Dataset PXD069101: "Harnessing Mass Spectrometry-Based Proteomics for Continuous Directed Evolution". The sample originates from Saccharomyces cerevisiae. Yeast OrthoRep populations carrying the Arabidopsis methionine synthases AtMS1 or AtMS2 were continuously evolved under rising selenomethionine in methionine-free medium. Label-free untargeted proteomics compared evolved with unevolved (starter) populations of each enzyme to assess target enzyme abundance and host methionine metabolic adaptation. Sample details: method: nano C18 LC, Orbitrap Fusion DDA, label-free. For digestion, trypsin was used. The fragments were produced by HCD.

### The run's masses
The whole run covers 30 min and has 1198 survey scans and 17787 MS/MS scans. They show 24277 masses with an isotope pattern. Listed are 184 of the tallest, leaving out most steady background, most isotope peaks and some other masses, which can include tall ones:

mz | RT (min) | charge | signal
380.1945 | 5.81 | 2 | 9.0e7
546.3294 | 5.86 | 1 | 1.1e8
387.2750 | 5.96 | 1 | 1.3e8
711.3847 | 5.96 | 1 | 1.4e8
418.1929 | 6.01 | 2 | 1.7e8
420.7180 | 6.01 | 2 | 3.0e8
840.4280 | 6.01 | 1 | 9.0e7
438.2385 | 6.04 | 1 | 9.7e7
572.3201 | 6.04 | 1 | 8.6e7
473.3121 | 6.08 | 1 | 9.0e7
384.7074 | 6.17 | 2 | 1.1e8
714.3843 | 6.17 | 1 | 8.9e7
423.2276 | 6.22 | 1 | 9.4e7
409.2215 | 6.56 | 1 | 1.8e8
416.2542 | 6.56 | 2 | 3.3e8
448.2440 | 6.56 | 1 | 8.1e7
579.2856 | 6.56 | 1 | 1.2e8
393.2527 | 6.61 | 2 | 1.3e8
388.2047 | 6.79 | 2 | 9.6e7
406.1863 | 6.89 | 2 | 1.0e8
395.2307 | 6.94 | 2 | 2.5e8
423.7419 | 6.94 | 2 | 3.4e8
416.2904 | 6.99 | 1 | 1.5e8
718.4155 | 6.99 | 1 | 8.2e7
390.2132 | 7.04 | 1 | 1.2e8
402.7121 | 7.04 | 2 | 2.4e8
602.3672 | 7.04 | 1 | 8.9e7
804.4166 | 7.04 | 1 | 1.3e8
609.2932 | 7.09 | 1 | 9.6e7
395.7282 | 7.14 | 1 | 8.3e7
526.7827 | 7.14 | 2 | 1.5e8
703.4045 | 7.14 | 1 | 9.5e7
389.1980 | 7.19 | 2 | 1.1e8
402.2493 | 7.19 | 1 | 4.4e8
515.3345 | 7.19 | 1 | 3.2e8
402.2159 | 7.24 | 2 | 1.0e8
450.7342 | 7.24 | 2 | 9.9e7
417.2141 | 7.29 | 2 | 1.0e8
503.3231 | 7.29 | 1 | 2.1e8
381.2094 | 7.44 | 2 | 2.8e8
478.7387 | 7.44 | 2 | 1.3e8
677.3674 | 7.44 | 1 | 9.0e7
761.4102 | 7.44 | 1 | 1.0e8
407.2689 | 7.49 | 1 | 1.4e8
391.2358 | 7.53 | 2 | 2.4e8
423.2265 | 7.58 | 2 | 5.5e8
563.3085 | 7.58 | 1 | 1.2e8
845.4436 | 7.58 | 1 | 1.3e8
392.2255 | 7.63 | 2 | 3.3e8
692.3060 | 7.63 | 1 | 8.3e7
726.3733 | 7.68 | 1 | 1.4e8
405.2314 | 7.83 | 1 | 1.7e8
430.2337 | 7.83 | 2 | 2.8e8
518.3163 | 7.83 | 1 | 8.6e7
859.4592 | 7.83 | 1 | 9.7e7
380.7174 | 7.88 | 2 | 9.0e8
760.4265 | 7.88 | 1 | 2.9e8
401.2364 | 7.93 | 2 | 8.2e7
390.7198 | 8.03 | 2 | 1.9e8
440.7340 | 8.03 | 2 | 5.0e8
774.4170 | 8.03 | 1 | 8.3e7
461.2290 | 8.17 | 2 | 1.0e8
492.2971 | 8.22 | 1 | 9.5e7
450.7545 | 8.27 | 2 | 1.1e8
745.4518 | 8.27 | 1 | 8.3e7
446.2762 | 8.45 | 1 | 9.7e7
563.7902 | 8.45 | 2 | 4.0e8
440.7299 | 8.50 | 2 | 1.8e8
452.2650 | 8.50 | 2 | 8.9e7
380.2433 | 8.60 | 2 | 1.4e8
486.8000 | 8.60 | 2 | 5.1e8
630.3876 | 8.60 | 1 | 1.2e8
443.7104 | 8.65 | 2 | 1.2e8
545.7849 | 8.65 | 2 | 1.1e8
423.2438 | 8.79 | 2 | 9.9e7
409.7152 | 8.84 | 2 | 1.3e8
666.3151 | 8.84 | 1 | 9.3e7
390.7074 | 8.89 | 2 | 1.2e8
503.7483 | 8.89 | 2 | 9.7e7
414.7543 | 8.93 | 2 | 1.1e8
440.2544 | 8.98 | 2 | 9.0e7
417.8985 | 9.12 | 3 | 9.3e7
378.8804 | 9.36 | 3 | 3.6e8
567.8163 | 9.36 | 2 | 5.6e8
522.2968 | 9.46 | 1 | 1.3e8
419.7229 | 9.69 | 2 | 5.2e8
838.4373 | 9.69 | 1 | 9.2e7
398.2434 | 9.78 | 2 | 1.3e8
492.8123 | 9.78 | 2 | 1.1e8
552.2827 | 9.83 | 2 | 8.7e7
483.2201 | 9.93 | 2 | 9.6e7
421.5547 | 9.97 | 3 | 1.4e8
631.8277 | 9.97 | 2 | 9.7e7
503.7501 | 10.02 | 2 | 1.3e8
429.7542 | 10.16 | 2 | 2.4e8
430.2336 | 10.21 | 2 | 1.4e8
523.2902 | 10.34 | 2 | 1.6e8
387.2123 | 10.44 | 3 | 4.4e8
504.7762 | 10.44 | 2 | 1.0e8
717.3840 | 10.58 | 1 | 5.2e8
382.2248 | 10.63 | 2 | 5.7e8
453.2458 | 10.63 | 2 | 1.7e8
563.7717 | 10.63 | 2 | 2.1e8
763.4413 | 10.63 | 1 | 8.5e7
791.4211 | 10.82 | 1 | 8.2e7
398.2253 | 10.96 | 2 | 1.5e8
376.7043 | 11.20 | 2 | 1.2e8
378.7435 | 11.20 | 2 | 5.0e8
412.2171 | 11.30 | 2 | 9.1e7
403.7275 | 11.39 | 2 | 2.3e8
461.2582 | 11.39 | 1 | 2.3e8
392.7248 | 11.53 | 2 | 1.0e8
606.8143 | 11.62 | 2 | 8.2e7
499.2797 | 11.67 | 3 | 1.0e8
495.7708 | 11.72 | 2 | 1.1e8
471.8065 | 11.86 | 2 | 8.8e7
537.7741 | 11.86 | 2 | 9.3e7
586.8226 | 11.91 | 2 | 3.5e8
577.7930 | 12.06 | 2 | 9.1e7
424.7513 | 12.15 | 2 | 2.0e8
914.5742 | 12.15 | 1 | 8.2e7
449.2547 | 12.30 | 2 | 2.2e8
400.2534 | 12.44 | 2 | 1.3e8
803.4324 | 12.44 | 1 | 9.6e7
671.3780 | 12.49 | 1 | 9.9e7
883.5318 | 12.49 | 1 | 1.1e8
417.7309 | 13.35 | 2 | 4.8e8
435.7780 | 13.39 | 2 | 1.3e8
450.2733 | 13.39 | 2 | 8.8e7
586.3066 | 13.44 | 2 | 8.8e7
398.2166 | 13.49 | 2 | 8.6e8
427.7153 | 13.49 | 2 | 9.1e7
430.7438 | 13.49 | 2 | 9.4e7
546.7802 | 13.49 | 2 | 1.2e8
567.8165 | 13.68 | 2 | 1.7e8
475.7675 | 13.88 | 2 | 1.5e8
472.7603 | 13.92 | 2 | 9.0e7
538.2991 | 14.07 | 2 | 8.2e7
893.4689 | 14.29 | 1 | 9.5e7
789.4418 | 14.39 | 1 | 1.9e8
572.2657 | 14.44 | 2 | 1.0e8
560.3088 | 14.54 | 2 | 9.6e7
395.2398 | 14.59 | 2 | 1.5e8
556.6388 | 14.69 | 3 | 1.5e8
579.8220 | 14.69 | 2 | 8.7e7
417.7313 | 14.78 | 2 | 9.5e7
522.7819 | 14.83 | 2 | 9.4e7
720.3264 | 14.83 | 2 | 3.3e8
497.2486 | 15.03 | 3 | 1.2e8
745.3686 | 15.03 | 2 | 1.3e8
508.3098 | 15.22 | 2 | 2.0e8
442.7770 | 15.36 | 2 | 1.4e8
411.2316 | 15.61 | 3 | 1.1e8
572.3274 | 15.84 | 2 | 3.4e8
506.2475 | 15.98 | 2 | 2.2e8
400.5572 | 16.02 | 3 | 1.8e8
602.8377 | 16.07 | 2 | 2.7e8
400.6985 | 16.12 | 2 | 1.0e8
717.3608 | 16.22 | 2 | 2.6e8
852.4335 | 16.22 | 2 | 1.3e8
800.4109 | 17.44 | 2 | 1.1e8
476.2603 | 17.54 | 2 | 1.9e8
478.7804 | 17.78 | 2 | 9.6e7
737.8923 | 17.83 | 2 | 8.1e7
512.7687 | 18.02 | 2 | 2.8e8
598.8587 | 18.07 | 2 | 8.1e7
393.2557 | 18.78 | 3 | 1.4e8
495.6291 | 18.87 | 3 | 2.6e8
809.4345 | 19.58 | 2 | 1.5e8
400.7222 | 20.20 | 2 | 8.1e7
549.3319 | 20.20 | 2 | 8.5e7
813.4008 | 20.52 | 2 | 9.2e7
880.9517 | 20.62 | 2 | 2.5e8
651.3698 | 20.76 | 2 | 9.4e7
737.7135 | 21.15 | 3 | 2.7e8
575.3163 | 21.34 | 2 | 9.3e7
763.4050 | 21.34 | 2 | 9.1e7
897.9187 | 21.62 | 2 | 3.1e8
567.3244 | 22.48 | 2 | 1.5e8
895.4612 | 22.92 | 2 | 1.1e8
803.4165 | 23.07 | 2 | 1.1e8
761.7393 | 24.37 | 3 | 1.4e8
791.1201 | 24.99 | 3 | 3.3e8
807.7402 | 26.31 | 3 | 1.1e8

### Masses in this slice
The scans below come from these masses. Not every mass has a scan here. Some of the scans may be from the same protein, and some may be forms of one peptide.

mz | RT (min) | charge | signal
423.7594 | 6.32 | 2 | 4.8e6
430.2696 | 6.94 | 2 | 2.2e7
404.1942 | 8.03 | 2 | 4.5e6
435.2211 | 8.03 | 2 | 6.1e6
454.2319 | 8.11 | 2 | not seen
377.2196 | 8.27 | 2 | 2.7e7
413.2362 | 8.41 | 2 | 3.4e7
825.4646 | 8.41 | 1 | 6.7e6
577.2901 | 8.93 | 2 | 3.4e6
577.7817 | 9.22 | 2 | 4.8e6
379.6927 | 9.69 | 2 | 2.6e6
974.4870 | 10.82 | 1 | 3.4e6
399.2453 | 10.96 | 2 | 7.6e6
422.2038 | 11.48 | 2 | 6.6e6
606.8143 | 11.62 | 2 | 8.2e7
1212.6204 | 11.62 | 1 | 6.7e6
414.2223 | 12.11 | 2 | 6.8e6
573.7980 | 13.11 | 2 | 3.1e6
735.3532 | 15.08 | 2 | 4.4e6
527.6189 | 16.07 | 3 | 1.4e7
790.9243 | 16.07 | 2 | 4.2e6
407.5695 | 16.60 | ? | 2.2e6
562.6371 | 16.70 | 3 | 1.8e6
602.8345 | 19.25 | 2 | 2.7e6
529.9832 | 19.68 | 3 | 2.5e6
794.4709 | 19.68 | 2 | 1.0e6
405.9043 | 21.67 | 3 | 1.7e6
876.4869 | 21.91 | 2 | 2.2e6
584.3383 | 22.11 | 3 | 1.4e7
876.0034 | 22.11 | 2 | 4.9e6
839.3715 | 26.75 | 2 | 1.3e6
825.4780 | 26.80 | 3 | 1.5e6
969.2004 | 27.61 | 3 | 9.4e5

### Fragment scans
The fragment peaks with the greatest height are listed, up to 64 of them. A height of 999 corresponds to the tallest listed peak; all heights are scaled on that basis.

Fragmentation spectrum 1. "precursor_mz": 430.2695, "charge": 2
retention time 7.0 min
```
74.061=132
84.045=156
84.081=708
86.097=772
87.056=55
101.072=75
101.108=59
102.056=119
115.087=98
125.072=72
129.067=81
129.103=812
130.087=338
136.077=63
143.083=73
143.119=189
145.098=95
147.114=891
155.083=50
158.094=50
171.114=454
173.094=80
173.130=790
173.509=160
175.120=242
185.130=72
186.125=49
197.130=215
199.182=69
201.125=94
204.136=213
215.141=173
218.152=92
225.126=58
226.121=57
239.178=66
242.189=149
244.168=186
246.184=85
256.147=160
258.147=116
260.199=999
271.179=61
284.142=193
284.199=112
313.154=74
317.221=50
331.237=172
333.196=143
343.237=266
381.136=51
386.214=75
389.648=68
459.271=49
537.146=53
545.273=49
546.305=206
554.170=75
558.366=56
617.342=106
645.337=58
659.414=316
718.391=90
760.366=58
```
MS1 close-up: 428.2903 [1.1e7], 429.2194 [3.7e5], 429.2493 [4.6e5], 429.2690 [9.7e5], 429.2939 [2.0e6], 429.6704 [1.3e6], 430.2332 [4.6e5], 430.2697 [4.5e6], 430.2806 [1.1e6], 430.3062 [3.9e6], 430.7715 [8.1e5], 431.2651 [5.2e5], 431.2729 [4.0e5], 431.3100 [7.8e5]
Sequence: SITSKPVK (prob. 0.95)
Peak labels: Imm-T (74.06); Imm-K-NH3 (84.08); Imm-L/I (86.10); Imm-K (101.11); y(1)-H2O (129.10); y(1)-NH3 (130.09); y(1) (147.11); a(2) (173.13); b(2) (201.13); y(2) (246.18); y(3) (343.24); y(5) (558.37); y(6) (659.41)

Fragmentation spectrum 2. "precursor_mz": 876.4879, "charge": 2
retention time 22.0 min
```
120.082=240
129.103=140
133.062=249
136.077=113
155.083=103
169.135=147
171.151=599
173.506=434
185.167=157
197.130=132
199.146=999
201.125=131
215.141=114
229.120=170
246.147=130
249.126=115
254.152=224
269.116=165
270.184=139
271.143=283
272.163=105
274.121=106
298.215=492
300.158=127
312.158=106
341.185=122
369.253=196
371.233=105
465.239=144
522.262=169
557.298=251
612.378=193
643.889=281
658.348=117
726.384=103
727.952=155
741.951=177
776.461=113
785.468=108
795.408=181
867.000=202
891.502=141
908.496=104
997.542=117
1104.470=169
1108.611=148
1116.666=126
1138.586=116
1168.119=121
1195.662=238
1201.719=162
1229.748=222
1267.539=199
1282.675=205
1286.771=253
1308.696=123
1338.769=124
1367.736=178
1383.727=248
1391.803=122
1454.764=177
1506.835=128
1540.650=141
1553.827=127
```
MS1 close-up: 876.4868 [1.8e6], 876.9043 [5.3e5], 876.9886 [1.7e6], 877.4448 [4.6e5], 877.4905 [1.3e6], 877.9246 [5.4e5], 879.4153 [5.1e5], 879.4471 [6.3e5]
Sequence: VVVATSSSLLHTPVDLN (prob. 0.99)
Peak labels: y(1) (133.06); internal PV-CO (169.14); a(2) (171.15); internal PV (197.13); b(2) (199.15); internal SL (201.13); y(2)-NH3 (229.12); y(2) (246.15); internal VAT-H2O (254.15); internal VVA (270.18); internal VAT (272.16); b(3) (298.22); internal PVD (312.16); b(4) (369.25); internal VVAT (371.23); y(5) (557.30); y(6) (658.35); y(7) (795.41); y(8) (908.50); y(10) (1108.61); y(12) (1282.68); y(13) (1383.73); b(14) (1391.80); y(14) (1454.76); b(15) (1506.84); y(15) (1553.83)

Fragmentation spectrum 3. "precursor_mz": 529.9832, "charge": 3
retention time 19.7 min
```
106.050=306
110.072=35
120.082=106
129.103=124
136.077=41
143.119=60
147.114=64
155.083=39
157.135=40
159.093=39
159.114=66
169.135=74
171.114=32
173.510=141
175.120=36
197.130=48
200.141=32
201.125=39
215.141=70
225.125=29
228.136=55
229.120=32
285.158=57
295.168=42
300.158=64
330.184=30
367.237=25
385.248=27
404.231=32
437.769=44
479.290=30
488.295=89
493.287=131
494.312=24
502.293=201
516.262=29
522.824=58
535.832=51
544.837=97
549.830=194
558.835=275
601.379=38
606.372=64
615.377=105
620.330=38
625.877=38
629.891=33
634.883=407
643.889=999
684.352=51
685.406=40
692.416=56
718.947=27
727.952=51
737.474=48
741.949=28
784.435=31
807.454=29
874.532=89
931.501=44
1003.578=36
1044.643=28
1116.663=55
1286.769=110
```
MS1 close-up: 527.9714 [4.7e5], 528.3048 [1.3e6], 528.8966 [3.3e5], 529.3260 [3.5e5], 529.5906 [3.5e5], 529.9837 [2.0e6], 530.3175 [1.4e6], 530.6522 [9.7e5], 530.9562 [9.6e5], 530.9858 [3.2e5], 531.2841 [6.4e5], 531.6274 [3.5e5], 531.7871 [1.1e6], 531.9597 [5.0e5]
Sequence: ELGIHTRPVLLGPVS (prob. 0.99)
Peak labels: y(1) (106.05); Imm-H (110.07); internal LG-CO (143.12); internal GP (155.08); internal PV-CO (169.14); internal LG (171.11); internal PV (197.13); a(2) (215.14); b(2)-H2O (225.13); b(3) (300.16); internal LGPV (367.24); b(7)(2+) (404.23); b(9)-H2O(2+) (493.29); b(9)(2+) (502.29); b(10)-H2O(2+) (549.83); b(10)(2+) (558.84); b(11)-H2O(2+) (606.37); b(11)(2+) (615.38); b(12)-H2O(2+) (634.88); b(12)(2+) (643.89); b(13)(2+) (692.42); b(14)(2+) (741.95); b(7) (807.45); b(9) (1003.58); b(10) (1116.66); b(12) (1286.77)

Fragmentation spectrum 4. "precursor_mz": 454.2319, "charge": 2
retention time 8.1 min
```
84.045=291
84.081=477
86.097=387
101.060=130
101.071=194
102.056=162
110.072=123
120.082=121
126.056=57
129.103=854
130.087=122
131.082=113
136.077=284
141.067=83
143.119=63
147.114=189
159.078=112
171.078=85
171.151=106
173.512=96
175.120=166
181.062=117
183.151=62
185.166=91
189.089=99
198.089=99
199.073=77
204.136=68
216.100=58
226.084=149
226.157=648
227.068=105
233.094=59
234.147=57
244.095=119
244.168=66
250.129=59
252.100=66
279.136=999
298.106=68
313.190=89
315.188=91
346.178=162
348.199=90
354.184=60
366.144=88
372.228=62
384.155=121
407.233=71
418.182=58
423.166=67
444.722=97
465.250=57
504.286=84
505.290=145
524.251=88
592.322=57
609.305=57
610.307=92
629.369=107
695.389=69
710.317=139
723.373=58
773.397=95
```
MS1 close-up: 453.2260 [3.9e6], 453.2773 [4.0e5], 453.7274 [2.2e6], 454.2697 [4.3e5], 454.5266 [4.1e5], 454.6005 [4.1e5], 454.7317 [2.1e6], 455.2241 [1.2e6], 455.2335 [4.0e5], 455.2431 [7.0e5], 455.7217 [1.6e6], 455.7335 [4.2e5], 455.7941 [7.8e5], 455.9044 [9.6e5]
Sequence: TVSASSGNGK (prob. 0.35)
Peak labels: Imm-K-NH3 (84.08); y(1)-H2O (129.10); y(1)-NH3 (130.09); y(1) (147.11); y(2) (204.14)

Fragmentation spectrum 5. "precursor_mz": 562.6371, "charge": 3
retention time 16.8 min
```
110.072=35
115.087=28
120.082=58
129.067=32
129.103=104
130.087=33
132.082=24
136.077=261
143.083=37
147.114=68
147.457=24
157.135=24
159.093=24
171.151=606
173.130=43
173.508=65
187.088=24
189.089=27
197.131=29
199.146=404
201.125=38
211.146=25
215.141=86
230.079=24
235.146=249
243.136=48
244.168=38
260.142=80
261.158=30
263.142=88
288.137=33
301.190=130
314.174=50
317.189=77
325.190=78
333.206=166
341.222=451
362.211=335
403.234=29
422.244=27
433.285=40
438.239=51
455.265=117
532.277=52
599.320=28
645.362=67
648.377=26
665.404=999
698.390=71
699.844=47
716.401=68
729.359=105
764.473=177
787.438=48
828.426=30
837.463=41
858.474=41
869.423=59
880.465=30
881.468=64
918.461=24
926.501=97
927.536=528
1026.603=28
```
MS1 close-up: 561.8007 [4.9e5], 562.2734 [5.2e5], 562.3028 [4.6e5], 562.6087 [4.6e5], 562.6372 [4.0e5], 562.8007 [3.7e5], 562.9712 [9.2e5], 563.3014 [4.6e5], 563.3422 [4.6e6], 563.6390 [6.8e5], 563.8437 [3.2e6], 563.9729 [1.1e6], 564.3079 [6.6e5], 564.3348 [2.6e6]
Sequence: KNVSGQDVAAALEANAK (prob. 0.90)
Peak labels: y(1)-H2O (129.10); y(1)-NH3 (130.09); y(1) (147.11); y(2)-NH3 (201.13); b(3)-NH3 (325.19); y(4) (403.23); y(5) (532.28); y(6) (645.36); y(7)-H2O (698.39); y(7) (716.40); b(7) (729.36); y(8) (787.44); b(8) (828.43); y(9) (858.47)

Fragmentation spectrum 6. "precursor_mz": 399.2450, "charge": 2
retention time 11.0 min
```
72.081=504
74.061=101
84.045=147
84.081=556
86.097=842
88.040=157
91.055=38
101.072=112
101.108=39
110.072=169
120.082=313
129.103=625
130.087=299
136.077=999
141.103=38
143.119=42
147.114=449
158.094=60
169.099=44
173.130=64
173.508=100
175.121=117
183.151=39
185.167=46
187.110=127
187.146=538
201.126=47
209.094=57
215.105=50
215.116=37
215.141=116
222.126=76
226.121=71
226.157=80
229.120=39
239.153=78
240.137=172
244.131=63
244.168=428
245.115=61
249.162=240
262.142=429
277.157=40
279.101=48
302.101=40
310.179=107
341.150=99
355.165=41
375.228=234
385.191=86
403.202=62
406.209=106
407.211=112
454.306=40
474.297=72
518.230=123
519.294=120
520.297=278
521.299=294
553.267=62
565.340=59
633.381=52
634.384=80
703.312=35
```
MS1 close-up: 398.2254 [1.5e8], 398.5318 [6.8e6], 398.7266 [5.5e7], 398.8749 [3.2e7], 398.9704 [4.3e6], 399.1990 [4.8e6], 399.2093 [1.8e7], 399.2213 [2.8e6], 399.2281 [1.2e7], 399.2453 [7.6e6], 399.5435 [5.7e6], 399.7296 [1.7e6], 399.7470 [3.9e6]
Sequence: TLEPIPK (prob. 0.95)
Peak labels: a(1) (74.06); Imm-E-H2O (84.05); Imm-K-NH3 (84.08); Imm-L/I (86.10); Imm-K (101.11); y(1)-H2O (129.10); y(1)-NH3 (130.09); y(1) (147.11); a(2) (187.15); b(2) (215.14); y(2)-H2O (226.16); y(2) (244.17); y(4) (454.31); y(5)-H2O (565.34)

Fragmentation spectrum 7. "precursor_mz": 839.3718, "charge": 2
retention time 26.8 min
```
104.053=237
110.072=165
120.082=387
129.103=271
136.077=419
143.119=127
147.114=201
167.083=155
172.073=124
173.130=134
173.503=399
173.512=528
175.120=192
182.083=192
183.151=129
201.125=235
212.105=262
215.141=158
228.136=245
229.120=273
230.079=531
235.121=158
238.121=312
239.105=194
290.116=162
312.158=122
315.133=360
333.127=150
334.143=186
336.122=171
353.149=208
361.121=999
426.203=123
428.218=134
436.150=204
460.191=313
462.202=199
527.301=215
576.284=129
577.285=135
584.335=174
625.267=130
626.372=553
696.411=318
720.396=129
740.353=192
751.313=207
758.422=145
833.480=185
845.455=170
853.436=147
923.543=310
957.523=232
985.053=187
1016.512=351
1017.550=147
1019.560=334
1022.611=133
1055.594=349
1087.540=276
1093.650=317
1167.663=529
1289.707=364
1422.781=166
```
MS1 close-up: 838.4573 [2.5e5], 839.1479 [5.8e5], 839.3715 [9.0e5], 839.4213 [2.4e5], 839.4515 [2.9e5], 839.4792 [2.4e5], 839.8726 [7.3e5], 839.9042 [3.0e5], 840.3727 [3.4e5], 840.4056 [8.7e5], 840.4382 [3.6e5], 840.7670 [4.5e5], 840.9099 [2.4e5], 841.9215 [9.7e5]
Sequence: NDMVQYFGEQINGY (prob. 0.99)
Peak labels: Imm-M (104.05); Imm-F (120.08); Imm-Y (136.08); y(1) (182.08); b(2) (230.08); y(2) (239.11); internal GEQ (315.13); a(3) (333.13); internal FGE (334.14); y(3)-NH3 (336.12); y(3) (353.15); b(3) (361.12); internal GEQI (428.22); b(4) (460.19); internal FGEQ (462.20); b(6) (751.31)

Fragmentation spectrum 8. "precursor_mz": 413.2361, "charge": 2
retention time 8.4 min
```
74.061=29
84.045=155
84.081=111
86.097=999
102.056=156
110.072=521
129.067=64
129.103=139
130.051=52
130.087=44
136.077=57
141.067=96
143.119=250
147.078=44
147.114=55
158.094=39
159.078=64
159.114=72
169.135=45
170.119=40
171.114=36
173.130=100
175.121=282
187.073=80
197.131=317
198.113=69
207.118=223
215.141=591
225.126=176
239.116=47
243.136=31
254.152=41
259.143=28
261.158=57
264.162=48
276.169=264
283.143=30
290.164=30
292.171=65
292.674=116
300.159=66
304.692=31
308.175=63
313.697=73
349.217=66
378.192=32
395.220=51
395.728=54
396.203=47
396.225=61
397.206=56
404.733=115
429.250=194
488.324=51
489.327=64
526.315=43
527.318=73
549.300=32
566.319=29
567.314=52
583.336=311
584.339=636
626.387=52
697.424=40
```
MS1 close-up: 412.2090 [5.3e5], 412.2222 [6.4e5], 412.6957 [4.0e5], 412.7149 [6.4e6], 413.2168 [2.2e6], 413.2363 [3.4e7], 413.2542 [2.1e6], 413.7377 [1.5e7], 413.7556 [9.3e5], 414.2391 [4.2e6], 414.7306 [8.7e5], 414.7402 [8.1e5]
Sequence: ELGIHTR (prob. 0.85)
Peak labels: Imm-T (74.06); Imm-E-H2O (84.05); Imm-L/I (86.10); a(1) (102.06); Imm-H (110.07); internal LG-CO (143.12); y(1)-NH3 (158.09); internal LG (171.11); y(1) (175.12); a(2) (215.14); b(2)-H2O (225.13); internal HT (239.12); b(2) (243.14); y(2)-NH3 (259.14); y(2) (276.17); y(5)(2+) (292.17); b(3) (300.16); internal GIH (308.18); y(3)-H2O (395.22); y(3)-NH3 (396.20); y(4) (526.32); y(5) (583.34)

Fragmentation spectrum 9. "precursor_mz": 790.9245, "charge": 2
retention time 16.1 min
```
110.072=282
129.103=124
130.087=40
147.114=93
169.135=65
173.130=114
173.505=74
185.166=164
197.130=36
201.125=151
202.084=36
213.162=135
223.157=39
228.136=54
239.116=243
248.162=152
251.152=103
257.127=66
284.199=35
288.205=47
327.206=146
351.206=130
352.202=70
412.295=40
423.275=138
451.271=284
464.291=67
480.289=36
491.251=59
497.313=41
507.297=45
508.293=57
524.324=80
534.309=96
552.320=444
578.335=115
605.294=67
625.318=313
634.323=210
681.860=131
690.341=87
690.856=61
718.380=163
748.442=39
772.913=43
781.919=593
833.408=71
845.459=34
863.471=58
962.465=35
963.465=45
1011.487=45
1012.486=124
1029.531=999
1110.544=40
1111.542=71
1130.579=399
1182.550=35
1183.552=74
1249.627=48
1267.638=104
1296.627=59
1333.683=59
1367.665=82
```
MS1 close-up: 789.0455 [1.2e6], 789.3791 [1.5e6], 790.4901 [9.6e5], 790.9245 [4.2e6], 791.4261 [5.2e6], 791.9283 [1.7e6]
Sequence: SLLHTPVDLNNETK (prob. 0.99)
Peak labels: Imm-H (110.07); y(1)-H2O (129.10); y(1)-NH3 (130.09); y(1) (147.11); internal PV-CO (169.14); a(2) (173.13); internal PV (197.13); b(2) (201.13); internal LH-CO (223.16); internal LN (228.14); internal HT (239.12); y(2) (248.16); internal LH (251.15); internal LHT (352.20); a(4) (423.28); b(4) (451.27); y(4) (491.25); a(5) (524.32); b(5)-H2O (534.31); b(5) (552.32); y(5) (605.29); y(11)-H2O(2+) (625.32); y(11)(2+) (634.32); y(12)-H2O(2+) (681.86); y(6) (718.38); b(7) (748.44); prec-H2O(2+) (781.92); y(7) (833.41); b(8)-H2O (845.46); b(8) (863.47); y(9) (1029.53); y(10) (1130.58); y(11)-H2O (1249.63); y(11) (1267.64); b(12) (1333.68)

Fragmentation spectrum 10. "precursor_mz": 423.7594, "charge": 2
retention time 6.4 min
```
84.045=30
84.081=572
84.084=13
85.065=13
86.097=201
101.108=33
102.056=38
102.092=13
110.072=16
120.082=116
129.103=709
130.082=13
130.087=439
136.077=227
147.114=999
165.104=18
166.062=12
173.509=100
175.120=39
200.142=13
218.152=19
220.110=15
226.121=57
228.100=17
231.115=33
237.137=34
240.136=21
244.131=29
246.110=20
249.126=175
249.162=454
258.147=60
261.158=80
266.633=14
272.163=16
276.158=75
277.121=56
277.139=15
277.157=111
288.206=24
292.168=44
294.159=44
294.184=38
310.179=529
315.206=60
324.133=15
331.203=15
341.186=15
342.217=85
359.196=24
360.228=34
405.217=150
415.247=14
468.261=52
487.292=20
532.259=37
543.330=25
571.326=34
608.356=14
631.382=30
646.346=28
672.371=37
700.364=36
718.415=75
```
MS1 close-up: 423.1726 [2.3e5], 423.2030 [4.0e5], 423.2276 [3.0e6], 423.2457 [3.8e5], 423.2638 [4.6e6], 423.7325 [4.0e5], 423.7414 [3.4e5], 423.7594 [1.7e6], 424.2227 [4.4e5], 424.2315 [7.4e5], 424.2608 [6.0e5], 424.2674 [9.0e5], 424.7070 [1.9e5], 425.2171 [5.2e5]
Sequence: KSSAIVNK (prob. 0.99)
Peak labels: Imm-K-NH3 (84.08); Imm-L/I (86.10); a(1) (101.11); y(1)-H2O (129.10); y(1)-NH3 (130.09); y(1) (147.11); internal SSA-H2O (228.10); y(2)-NH3 (244.13); internal SSA (246.11); y(2) (261.16); internal SAI (272.16); y(3)-H2O (342.22); internal SSAI (359.20); y(3) (360.23); prec-NH3(2+) (415.25); b(5) (487.29); y(6) (631.38); y(7) (718.42)

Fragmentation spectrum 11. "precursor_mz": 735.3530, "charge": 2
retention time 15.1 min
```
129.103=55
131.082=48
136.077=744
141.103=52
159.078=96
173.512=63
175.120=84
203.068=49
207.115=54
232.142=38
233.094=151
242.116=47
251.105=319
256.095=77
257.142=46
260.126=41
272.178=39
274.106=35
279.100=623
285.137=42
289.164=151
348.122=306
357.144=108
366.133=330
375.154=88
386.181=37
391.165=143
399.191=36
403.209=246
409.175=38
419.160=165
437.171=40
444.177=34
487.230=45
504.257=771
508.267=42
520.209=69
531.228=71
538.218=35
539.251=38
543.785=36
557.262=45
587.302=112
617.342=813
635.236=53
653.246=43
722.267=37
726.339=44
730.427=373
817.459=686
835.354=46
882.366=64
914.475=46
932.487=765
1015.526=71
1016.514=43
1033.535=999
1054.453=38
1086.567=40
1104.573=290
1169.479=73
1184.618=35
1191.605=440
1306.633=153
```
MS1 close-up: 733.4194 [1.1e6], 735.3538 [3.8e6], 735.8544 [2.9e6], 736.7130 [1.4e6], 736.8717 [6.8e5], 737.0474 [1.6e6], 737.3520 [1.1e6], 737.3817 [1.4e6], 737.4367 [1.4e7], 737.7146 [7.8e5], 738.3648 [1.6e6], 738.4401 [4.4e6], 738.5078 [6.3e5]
Sequence: YDSATDSLLTNGGR (prob. 0.99)
Peak labels: internal SA-CO (131.08); Imm-Y (136.08); internal SA (159.08); y(1) (175.12); internal DS (203.07); y(2) (232.14); internal SAT-H2O (242.12); a(2) (251.11); internal DSA-H2O (256.10); internal SAT (260.13); internal DSA (274.11); b(2) (279.10); y(3) (289.16); b(3)-H2O (348.12); b(3) (366.13); internal DSAT (375.15); y(4)-NH3 (386.18); y(4) (403.21); a(4) (409.18); b(4)-H2O (419.16); b(4) (437.17); y(5)-NH3 (487.23); y(5) (504.26); y(10)-H2O(2+) (508.27); b(5)-H2O (520.21); b(5) (538.22); y(11)-H2O(2+) (543.79); y(12)-H2O(2+) (587.30); y(6) (617.34); b(6)-H2O (635.24); b(6) (653.25); b(7)-H2O (722.27); y(7) (730.43); y(8) (817.46); b(8)-H2O (835.35); y(9)-H2O (914.48); y(9) (932.49); y(10)-H2O (1015.53); y(10)-NH3 (1016.51); y(10) (1033.54); y(11)-H2O (1086.57); y(11) (1104.57); y(12) (1191.61); y(13) (1306.63)

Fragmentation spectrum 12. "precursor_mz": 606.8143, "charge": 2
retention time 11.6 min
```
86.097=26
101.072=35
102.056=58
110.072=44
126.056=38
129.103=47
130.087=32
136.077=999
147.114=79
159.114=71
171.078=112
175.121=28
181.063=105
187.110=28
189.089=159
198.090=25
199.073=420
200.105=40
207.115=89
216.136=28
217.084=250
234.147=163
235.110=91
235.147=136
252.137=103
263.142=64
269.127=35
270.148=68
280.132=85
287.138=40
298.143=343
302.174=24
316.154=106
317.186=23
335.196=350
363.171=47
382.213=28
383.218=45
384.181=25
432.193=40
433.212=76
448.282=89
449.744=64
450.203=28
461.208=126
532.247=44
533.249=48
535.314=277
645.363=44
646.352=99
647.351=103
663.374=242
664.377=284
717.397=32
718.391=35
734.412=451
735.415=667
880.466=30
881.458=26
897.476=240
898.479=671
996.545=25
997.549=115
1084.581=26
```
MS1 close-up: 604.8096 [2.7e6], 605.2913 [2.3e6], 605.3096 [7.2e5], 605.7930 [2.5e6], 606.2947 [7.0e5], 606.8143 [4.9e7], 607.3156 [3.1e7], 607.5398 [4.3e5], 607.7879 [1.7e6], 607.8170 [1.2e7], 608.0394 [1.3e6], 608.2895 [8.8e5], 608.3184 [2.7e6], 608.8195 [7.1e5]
Sequence: ESVYAQSITSK (prob. 0.99)
Peak labels: Imm-L/I (86.10); Imm-Q (101.07); a(1) (102.06); y(1)-H2O (129.10); y(1)-NH3 (130.09); Imm-Y (136.08); y(1) (147.11); internal SV-CO (159.11); internal SV (187.11); a(2) (189.09); b(2)-H2O (199.07); internal AQ (200.11); internal YA-CO (207.12); y(2)-H2O (216.14); b(2) (217.08); y(2) (234.15); internal YA (235.11); internal VY-CO (235.15); internal VY (263.14); internal AQS-H2O (269.13); internal AQS (287.14); b(3)-H2O (298.14); internal SIT (302.17); b(3) (316.15); y(3)-H2O (317.19); y(3) (335.20); internal YAQ (363.17); y(4) (448.28); internal YAQS (450.20); b(4)-H2O (461.21); b(5)-H2O (532.25); y(5) (535.31); y(6)-H2O (645.36); y(6)-NH3 (646.35); y(6) (663.37); y(7) (734.41); y(8) (897.48); y(9) (996.55)

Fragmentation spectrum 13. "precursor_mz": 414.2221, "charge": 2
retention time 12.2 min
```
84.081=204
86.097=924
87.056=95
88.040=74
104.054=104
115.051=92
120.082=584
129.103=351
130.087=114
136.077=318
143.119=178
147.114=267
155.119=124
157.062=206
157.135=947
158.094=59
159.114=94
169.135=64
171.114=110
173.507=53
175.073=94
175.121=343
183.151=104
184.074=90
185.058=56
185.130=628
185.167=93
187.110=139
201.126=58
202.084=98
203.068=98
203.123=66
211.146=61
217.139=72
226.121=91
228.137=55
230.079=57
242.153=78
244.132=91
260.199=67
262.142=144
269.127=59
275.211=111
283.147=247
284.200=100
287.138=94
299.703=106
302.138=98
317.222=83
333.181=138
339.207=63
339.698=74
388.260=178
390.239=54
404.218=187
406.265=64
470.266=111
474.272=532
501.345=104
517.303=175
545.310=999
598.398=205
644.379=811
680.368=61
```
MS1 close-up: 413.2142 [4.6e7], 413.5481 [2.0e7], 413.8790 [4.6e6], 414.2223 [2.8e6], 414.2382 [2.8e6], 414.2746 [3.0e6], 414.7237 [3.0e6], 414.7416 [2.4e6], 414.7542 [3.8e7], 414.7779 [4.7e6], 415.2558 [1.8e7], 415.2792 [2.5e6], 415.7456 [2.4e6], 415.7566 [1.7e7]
Sequence: FYIAADK (prob. 0.99)
Peak labels: Imm-K-NH3 (84.08); Imm-L/I (86.10); Imm-D (88.04); Imm-F (120.08); y(1)-H2O (129.10); y(1)-NH3 (130.09); Imm-Y (136.08); y(1) (147.11); y(2)-H2O (244.13); y(2) (262.14); a(2) (283.15); y(3) (333.18); y(4) (404.22); y(5) (517.30); y(6) (680.37)

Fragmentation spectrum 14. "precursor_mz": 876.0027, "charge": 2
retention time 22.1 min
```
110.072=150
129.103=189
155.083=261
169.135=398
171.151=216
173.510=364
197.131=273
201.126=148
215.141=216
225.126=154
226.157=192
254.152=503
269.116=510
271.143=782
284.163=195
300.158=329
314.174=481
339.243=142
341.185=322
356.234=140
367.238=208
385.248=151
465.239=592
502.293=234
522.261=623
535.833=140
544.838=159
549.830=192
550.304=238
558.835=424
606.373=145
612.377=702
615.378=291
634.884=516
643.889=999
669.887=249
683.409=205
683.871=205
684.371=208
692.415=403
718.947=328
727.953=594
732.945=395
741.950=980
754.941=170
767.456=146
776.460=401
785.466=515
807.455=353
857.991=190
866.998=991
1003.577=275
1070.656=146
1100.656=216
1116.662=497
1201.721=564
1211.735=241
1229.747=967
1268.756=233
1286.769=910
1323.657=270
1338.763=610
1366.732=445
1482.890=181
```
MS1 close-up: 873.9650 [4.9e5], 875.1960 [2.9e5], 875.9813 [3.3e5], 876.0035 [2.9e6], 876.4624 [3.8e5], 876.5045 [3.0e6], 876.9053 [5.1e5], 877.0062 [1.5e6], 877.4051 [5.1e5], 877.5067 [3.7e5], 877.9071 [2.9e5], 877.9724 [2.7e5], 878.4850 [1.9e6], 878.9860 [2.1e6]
Against scan 3, the neutral mass is about 163.06 Da heavier. Shared peaks include scan 3's b(9)(2+), b(10), b(10)(2+), b(11)(2+), b(12), b(12)(2+), b(13)(2+) and b(14)(2+). Shifted by that mass: scan 3's y(1) to 269.12 (y(2) here).
Sequence: ELGIHTRPVLLGPVSY (prob. 0.99)
Peak labels: Imm-H (110.07); internal GP (155.08); internal PV-CO (169.14); internal PV (197.13); a(2) (215.14); b(2)-H2O (225.13); internal GPV (254.15); y(2) (269.12); internal PVS (284.16); b(3) (300.16); internal GPVS (341.19); internal LGPV (367.24); y(4) (465.24); b(9)(2+) (502.29); y(5) (522.26); b(10)-H2O(2+) (549.83); b(5) (550.30); b(10)(2+) (558.84); b(11)-H2O(2+) (606.37); b(11)(2+) (615.38); b(12)-H2O(2+) (634.88); b(12)(2+) (643.89); y(12)(2+) (669.89); b(13)-H2O(2+) (683.41); b(13)(2+) (692.42); b(14)-H2O(2+) (732.95); b(14)(2+) (741.95); y(14)(2+) (754.94); b(15)-H2O(2+) (776.46); b(15)(2+) (785.47); b(7) (807.46); prec-H2O(2+) (867.00); b(9) (1003.58); y(10) (1100.66); b(10) (1116.66); b(11)-H2O (1211.74); b(11) (1229.75); b(12)-H2O (1268.76); b(12) (1286.77); y(12) (1338.76); b(14) (1482.89)

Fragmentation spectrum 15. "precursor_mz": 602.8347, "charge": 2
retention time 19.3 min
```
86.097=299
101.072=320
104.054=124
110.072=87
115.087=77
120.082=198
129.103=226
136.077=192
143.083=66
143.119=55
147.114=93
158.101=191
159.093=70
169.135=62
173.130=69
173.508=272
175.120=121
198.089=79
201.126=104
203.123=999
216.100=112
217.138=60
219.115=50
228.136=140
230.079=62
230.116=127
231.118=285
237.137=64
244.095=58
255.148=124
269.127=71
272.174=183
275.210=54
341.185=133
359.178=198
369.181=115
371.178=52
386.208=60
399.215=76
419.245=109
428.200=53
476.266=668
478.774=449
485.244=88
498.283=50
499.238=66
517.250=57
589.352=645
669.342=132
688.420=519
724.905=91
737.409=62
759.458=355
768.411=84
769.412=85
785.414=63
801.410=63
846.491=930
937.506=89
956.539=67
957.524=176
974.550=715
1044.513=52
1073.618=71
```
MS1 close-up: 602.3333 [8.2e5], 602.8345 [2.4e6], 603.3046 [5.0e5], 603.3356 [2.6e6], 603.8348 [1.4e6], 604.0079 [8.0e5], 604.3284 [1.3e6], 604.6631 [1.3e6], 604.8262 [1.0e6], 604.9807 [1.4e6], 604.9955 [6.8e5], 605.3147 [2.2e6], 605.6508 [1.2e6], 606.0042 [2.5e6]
Sequence: MVQSAVLGFPR (prob. 0.99)
Peak labels: Imm-L/I (86.10); Imm-Q (101.07); Imm-M (104.05); Imm-F (120.08); y(1) (175.12); internal QS-H2O (198.09); a(2) (203.12); internal QS (216.10); internal VQ (228.14); b(2) (231.12); y(2)-NH3 (255.15); y(2) (272.17); b(3) (359.18); internal VQSA (386.21); y(3) (419.25); b(4)-H2O (428.20); y(4) (476.27); y(9)-H2O(2+) (478.77); b(5)-H2O (499.24); b(5) (517.25); y(5) (589.35); y(6) (688.42); y(7) (759.46); b(8)-H2O (768.41); y(8) (846.49); y(9)-H2O (956.54); y(9)-NH3 (957.52); y(9) (974.55); y(10) (1073.62)

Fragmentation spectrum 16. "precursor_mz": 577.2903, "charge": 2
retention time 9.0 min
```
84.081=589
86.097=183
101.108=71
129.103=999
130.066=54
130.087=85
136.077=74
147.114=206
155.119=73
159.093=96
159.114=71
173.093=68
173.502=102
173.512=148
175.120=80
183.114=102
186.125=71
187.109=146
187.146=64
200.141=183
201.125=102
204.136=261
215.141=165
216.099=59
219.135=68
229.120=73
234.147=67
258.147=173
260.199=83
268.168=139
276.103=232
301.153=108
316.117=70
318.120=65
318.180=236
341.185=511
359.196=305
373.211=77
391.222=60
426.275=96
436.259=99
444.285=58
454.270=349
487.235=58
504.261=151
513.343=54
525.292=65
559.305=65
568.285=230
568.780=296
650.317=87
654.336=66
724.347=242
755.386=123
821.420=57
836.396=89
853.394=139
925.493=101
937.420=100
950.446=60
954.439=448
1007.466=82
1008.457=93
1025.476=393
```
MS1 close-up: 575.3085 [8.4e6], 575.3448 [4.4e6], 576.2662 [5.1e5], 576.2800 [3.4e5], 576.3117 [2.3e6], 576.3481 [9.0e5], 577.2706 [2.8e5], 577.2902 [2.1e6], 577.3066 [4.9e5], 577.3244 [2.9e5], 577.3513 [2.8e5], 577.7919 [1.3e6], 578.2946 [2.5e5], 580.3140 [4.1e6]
Sequence: KATEGYWNGK (prob. 0.99)
Peak labels: Imm-K-NH3 (84.08); a(1) (101.11); y(1)-H2O (129.10); y(1)-NH3 (130.09); Imm-Y (136.08); y(1) (147.11); Imm-W (159.09); internal AT (173.09); b(2)-NH3 (183.11); y(2)-H2O (186.13); y(2)-NH3 (187.11); b(2) (200.14); y(2) (204.14); y(3)-NH3 (301.15); y(3) (318.18); y(4)-NH3 (487.24); y(4) (504.26); prec-H2O(2+) (568.29); prec-NH3(2+) (568.78); b(6) (650.32); y(6) (724.35); b(7) (836.40); y(7) (853.39); y(8)-NH3 (937.42); b(8) (950.45); y(8) (954.44); b(9) (1007.47); y(9)-NH3 (1008.46); y(9) (1025.48)
Apparently also in the isolation window: VEGITEHVNR [z=2] - y(1) (175.12); b(2) (229.12); y(4) (525.29); y(5) (654.34); y(6) (755.39); y(8) (925.49)

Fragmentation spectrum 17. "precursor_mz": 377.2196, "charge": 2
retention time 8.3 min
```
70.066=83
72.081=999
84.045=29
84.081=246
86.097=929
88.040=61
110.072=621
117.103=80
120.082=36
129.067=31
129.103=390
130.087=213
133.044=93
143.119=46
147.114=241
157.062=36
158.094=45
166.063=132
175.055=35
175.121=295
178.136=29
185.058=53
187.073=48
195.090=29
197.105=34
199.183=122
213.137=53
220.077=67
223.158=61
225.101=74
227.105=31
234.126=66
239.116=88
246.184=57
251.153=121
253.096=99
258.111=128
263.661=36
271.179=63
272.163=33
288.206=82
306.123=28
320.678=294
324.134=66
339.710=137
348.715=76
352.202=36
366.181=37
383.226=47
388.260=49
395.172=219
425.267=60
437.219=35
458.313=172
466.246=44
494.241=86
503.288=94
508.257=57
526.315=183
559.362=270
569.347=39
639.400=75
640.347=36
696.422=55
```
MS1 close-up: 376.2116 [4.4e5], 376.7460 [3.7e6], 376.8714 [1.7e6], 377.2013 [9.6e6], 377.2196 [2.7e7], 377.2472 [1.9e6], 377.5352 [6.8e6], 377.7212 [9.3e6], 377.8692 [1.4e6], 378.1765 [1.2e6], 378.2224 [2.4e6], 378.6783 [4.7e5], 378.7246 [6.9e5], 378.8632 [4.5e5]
Sequence: IHDAAVK (prob. 0.98)
Peak labels: Imm-V (72.08); Imm-K-NH3 (84.08); Imm-L/I (86.10); Imm-D (88.04); Imm-H (110.07); y(1)-H2O (129.10); y(1)-NH3 (130.09); y(1) (147.11); internal DA (187.07); a(2) (223.16); internal HD-CO (225.10); y(2) (246.18); b(2) (251.15); internal HD (253.10); internal DAA (258.11); y(6)(2+) (320.68); internal HDA (324.13); b(3) (366.18); y(4) (388.26); internal HDAA (395.17); b(4) (437.22); y(5) (503.29); b(5) (508.26); y(6) (640.35)

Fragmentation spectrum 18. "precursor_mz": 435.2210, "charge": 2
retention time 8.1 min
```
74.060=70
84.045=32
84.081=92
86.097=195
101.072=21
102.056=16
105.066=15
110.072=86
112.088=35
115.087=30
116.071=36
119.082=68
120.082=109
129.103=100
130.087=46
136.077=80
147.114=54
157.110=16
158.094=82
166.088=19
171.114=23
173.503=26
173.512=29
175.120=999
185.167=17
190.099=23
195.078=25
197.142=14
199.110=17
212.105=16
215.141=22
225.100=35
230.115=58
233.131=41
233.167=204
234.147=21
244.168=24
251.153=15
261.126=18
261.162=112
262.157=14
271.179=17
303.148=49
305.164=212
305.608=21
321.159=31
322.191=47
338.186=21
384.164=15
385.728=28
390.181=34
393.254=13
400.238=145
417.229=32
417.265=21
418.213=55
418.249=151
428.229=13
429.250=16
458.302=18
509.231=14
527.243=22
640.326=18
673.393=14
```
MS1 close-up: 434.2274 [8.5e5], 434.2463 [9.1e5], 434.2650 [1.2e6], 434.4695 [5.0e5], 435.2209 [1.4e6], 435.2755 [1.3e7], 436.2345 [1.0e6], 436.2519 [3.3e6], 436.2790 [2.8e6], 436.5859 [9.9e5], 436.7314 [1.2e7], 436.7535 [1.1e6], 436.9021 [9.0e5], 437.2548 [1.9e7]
Sequence: TQIHSHF (prob. 0.80)
Peak labels: a(1) (74.06); Imm-Q-NH3 (84.05); Imm-L/I (86.10); Imm-Q (101.07); Imm-H (110.07); Imm-F (120.08); y(1) (166.09); b(2)-H2O (212.11); b(2) (230.12); y(2) (303.15); y(3) (390.18); y(4)-H2O (509.23); y(4) (527.24); y(5) (640.33)

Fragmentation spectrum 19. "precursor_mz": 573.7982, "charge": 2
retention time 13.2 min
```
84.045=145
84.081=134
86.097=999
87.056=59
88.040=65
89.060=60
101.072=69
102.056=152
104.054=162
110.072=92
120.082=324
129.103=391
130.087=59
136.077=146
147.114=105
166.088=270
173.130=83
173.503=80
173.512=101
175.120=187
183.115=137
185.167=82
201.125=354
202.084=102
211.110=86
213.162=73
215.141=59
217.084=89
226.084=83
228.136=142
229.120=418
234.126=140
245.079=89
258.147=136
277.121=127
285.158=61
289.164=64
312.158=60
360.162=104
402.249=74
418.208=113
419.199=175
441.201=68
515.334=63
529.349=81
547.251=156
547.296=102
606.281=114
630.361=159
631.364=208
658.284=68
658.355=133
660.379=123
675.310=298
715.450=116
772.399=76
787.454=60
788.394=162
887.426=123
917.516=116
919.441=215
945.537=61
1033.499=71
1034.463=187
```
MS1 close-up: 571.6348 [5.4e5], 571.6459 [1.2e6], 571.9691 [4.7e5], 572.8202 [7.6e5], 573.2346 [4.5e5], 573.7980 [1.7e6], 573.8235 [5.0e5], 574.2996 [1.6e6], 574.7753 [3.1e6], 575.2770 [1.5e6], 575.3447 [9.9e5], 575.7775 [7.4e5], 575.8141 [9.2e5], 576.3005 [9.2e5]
Sequence: LNGQKPVDEF (prob. 0.70)
Peak labels: Imm-E-H2O (84.05); Imm-K-NH3 (84.08); Imm-L/I (86.10); Imm-N (87.06); Imm-D (88.04); Imm-Q (101.07); Imm-E (102.06); Imm-F (120.08); y(1) (166.09); b(2)-NH3 (211.11); b(2) (228.14); y(2)-H2O (277.12); b(3) (285.16); internal PVD (312.16); internal PVDE (441.20); y(5) (606.28); y(9) (1033.50)

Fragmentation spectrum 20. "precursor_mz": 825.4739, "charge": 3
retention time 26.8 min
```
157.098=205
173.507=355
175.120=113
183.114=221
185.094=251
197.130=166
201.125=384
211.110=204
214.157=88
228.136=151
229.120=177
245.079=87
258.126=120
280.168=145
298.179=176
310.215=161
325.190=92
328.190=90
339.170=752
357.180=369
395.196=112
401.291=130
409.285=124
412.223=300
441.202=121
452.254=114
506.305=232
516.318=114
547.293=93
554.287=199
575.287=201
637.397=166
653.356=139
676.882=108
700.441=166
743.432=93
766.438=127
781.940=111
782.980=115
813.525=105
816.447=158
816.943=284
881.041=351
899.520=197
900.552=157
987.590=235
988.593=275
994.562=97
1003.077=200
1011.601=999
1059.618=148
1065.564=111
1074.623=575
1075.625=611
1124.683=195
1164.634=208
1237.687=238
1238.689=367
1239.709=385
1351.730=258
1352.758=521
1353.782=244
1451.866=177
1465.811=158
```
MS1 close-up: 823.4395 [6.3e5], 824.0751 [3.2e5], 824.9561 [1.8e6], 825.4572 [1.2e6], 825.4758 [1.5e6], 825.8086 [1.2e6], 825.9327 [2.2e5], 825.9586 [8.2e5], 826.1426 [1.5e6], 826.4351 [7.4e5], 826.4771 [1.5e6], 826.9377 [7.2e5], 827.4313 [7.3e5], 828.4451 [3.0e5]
Sequence: EVQIDEPVLVLDLPANAQAAIKK (prob. 0.90)
Peak labels: a(2) (201.13); b(2)-H2O (211.11); b(2) (229.12); internal PVL (310.22); internal VLD (328.19); b(3)-H2O (339.17); b(3) (357.18); internal PVLV (409.29); internal DEPV (441.20); b(4)-H2O (452.25); y(10)(2+) (506.31); internal PVLVLD (637.40); y(15)(2+) (782.98); y(17)(2+) (881.04); y(19)(2+) (1003.08); y(10) (1011.60); y(20)(2+) (1059.62); y(11) (1124.68); y(12) (1239.71); y(14) (1451.87)

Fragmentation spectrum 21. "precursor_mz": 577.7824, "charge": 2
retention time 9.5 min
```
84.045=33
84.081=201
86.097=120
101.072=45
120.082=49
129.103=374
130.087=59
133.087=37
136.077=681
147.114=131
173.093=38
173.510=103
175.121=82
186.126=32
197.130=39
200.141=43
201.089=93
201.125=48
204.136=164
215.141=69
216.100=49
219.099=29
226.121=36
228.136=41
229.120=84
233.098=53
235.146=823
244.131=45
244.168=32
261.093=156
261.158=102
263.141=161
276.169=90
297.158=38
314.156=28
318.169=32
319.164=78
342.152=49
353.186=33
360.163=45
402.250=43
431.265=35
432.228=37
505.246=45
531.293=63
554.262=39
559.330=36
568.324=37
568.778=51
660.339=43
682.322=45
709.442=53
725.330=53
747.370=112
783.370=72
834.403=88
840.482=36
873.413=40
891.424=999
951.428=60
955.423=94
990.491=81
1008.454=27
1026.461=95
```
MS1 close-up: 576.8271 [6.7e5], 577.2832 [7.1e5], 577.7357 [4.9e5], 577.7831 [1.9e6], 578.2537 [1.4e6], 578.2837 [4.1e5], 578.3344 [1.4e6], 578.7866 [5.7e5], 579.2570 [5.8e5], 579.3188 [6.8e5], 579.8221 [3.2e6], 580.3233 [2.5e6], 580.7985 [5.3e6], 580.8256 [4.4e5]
Against scan 16, this peptide measures about 0.98 Da heavier. Shared peaks include that scan's b(2), y(1) and y(2). Moved by the same mass: that scan's b(8) to 951.43, b(9) to 1008.45, y(3) to 319.16, y(4) to 505.25, y(6) to 725.33.
Sequence: KATEGYWN(+0.98)GK (prob. 0.99)
Peak labels: Imm-E-H2O (84.05); Imm-K-NH3 (84.08); y(1)-H2O (129.10); y(1)-NH3 (130.09); Imm-Y (136.08); y(1) (147.11); y(2)-H2O (186.13); b(2) (200.14); y(2) (204.14); b(5)(2+) (244.13); y(3) (319.16); y(4) (505.25); prec-H2O(2+) (568.78); y(6) (725.33); b(8) (951.43); y(8) (955.42); b(9) (1008.45); y(9) (1026.46)

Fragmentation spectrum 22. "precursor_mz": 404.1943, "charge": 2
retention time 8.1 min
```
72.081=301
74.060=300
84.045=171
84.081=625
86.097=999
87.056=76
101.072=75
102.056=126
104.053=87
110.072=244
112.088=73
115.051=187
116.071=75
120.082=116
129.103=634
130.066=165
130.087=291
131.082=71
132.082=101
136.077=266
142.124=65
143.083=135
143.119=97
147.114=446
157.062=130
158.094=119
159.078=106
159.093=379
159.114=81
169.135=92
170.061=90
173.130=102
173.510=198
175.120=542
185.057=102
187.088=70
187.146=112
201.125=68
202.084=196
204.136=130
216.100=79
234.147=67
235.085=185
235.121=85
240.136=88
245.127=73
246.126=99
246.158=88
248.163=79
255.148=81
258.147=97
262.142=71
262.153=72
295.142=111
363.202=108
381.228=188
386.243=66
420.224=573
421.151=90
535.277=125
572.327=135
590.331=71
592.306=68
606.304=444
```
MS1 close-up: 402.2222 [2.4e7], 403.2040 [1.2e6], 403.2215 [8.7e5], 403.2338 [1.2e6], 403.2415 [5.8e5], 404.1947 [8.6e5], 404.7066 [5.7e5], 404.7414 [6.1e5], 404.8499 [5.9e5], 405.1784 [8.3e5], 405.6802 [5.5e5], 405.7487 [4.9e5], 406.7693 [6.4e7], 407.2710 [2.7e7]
Sequence: SNWGTSR (prob. 0.99)
Peak labels: Imm-T (74.06); Imm-N (87.06); Imm-R-NH3 (112.09); y(1)-NH3 (158.09); Imm-W (159.09); y(1) (175.12); b(2)-NH3 (185.06); b(2) (202.08); y(2)-NH3 (245.13); y(2) (262.15); y(5)-NH3(2+) (295.14); y(3) (363.20); y(4) (420.22); y(5) (606.30)

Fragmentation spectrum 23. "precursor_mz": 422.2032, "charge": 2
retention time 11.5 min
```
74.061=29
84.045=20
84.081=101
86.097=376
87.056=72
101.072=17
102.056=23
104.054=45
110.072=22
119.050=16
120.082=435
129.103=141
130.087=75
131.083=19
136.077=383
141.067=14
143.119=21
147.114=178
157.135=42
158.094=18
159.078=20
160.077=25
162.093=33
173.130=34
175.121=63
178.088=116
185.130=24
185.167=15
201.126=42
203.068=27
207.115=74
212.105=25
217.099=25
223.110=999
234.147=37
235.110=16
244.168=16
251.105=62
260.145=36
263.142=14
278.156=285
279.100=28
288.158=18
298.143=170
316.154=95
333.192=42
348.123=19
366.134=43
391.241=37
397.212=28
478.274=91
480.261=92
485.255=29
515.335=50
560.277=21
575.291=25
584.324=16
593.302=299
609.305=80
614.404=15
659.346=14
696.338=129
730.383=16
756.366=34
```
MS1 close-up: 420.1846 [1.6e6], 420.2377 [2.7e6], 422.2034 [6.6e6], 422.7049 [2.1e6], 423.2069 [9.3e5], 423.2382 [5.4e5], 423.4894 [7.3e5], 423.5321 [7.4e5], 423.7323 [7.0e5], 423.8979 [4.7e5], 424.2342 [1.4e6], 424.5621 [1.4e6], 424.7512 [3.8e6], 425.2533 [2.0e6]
Sequence: SYDSIMK (prob. 0.99)
Peak labels: Imm-K-NH3 (84.08); Imm-L/I (86.10); Imm-M (104.05); y(1)-H2O (129.10); y(1)-NH3 (130.09); Imm-Y (136.08); y(1) (147.11); internal SI-CO (173.13); internal SI (201.13); internal DS (203.07); a(2) (223.11); b(2) (251.11); y(2)-H2O (260.15); y(2) (278.16); internal YD (279.10); internal DSI-H2O (298.14); internal DSI (316.15); b(3)-H2O (348.12); b(3) (366.13); y(3) (391.24); y(4) (478.27); y(5)-H2O (575.29); y(5) (593.30); y(6) (756.37)

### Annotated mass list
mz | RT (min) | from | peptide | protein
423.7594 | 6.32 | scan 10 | KSSAIVNK | MET6
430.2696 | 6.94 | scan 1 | SITSKPVK | MET6
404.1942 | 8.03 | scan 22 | SNWGTSR | PDX3
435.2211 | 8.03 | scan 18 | TQIHSHF (uncertain) | MET6, if the peptide is right
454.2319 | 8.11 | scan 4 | TVSASSGNGK (only a guess) | SEC4, if the peptide is right
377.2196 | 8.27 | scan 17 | IHDAAVK | MET6
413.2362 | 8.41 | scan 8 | ELGIHTR | MET6
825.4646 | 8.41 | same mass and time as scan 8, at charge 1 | ELGIHTR | MET6
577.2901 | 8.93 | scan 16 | KATEGYWNGK | MET6
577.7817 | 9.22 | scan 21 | KATEGYWN(+0.98)GK | MET6
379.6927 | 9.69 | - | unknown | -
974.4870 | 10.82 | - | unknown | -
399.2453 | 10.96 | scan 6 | TLEPIPK | SSZ1
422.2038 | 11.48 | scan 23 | SYDSIMK | SEC4
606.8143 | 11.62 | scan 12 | ESVYAQSITSK | MET6
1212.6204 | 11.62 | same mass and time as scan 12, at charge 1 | ESVYAQSITSK | MET6
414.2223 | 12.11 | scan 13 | FYIAADK | GAR1
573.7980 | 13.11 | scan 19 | LNGQKPVDEF (uncertain) | MET6, if the peptide is right
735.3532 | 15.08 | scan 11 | YDSATDSLLTNGGR | ADE57
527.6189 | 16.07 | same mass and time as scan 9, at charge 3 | SLLHTPVDLNNETK | MET6
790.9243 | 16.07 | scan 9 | SLLHTPVDLNNETK | MET6
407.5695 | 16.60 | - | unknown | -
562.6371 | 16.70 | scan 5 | KNVSGQDVAAALEANAK | MET6
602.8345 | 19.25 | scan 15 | MVQSAVLGFPR | MET6
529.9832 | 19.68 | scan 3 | ELGIHTRPVLLGPVS | MET6
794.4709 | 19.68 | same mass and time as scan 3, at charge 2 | ELGIHTRPVLLGPVS | MET6
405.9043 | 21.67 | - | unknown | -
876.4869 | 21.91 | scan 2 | VVVATSSSLLHTPVDLN | MET6
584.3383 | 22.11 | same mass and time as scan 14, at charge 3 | ELGIHTRPVLLGPVSY | MET6
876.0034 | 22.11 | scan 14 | ELGIHTRPVLLGPVSY | MET6
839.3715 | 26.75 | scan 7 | NDMVQYFGEQINGY | MET6
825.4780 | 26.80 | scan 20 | EVQIDEPVLVLDLPANAQAAIKK | MET6
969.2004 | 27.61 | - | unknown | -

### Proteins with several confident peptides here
- Scans 1, 2, 3, 5, 7, 8, 9, 10, 12, 14, 15, 16, 17, 20 and 21: 14 peptides of 5-methyltetrahydropteroyltriglutamate--homocysteine methyltransferase (MET6, P05694). These scans cover residues 1-11, 20-29, 156-171, 211-233, 312-319, 329-349, 373-389, 400-406, 501-514 and 549-562 of its 767 residues. Scans 18 and 19 may belong here too.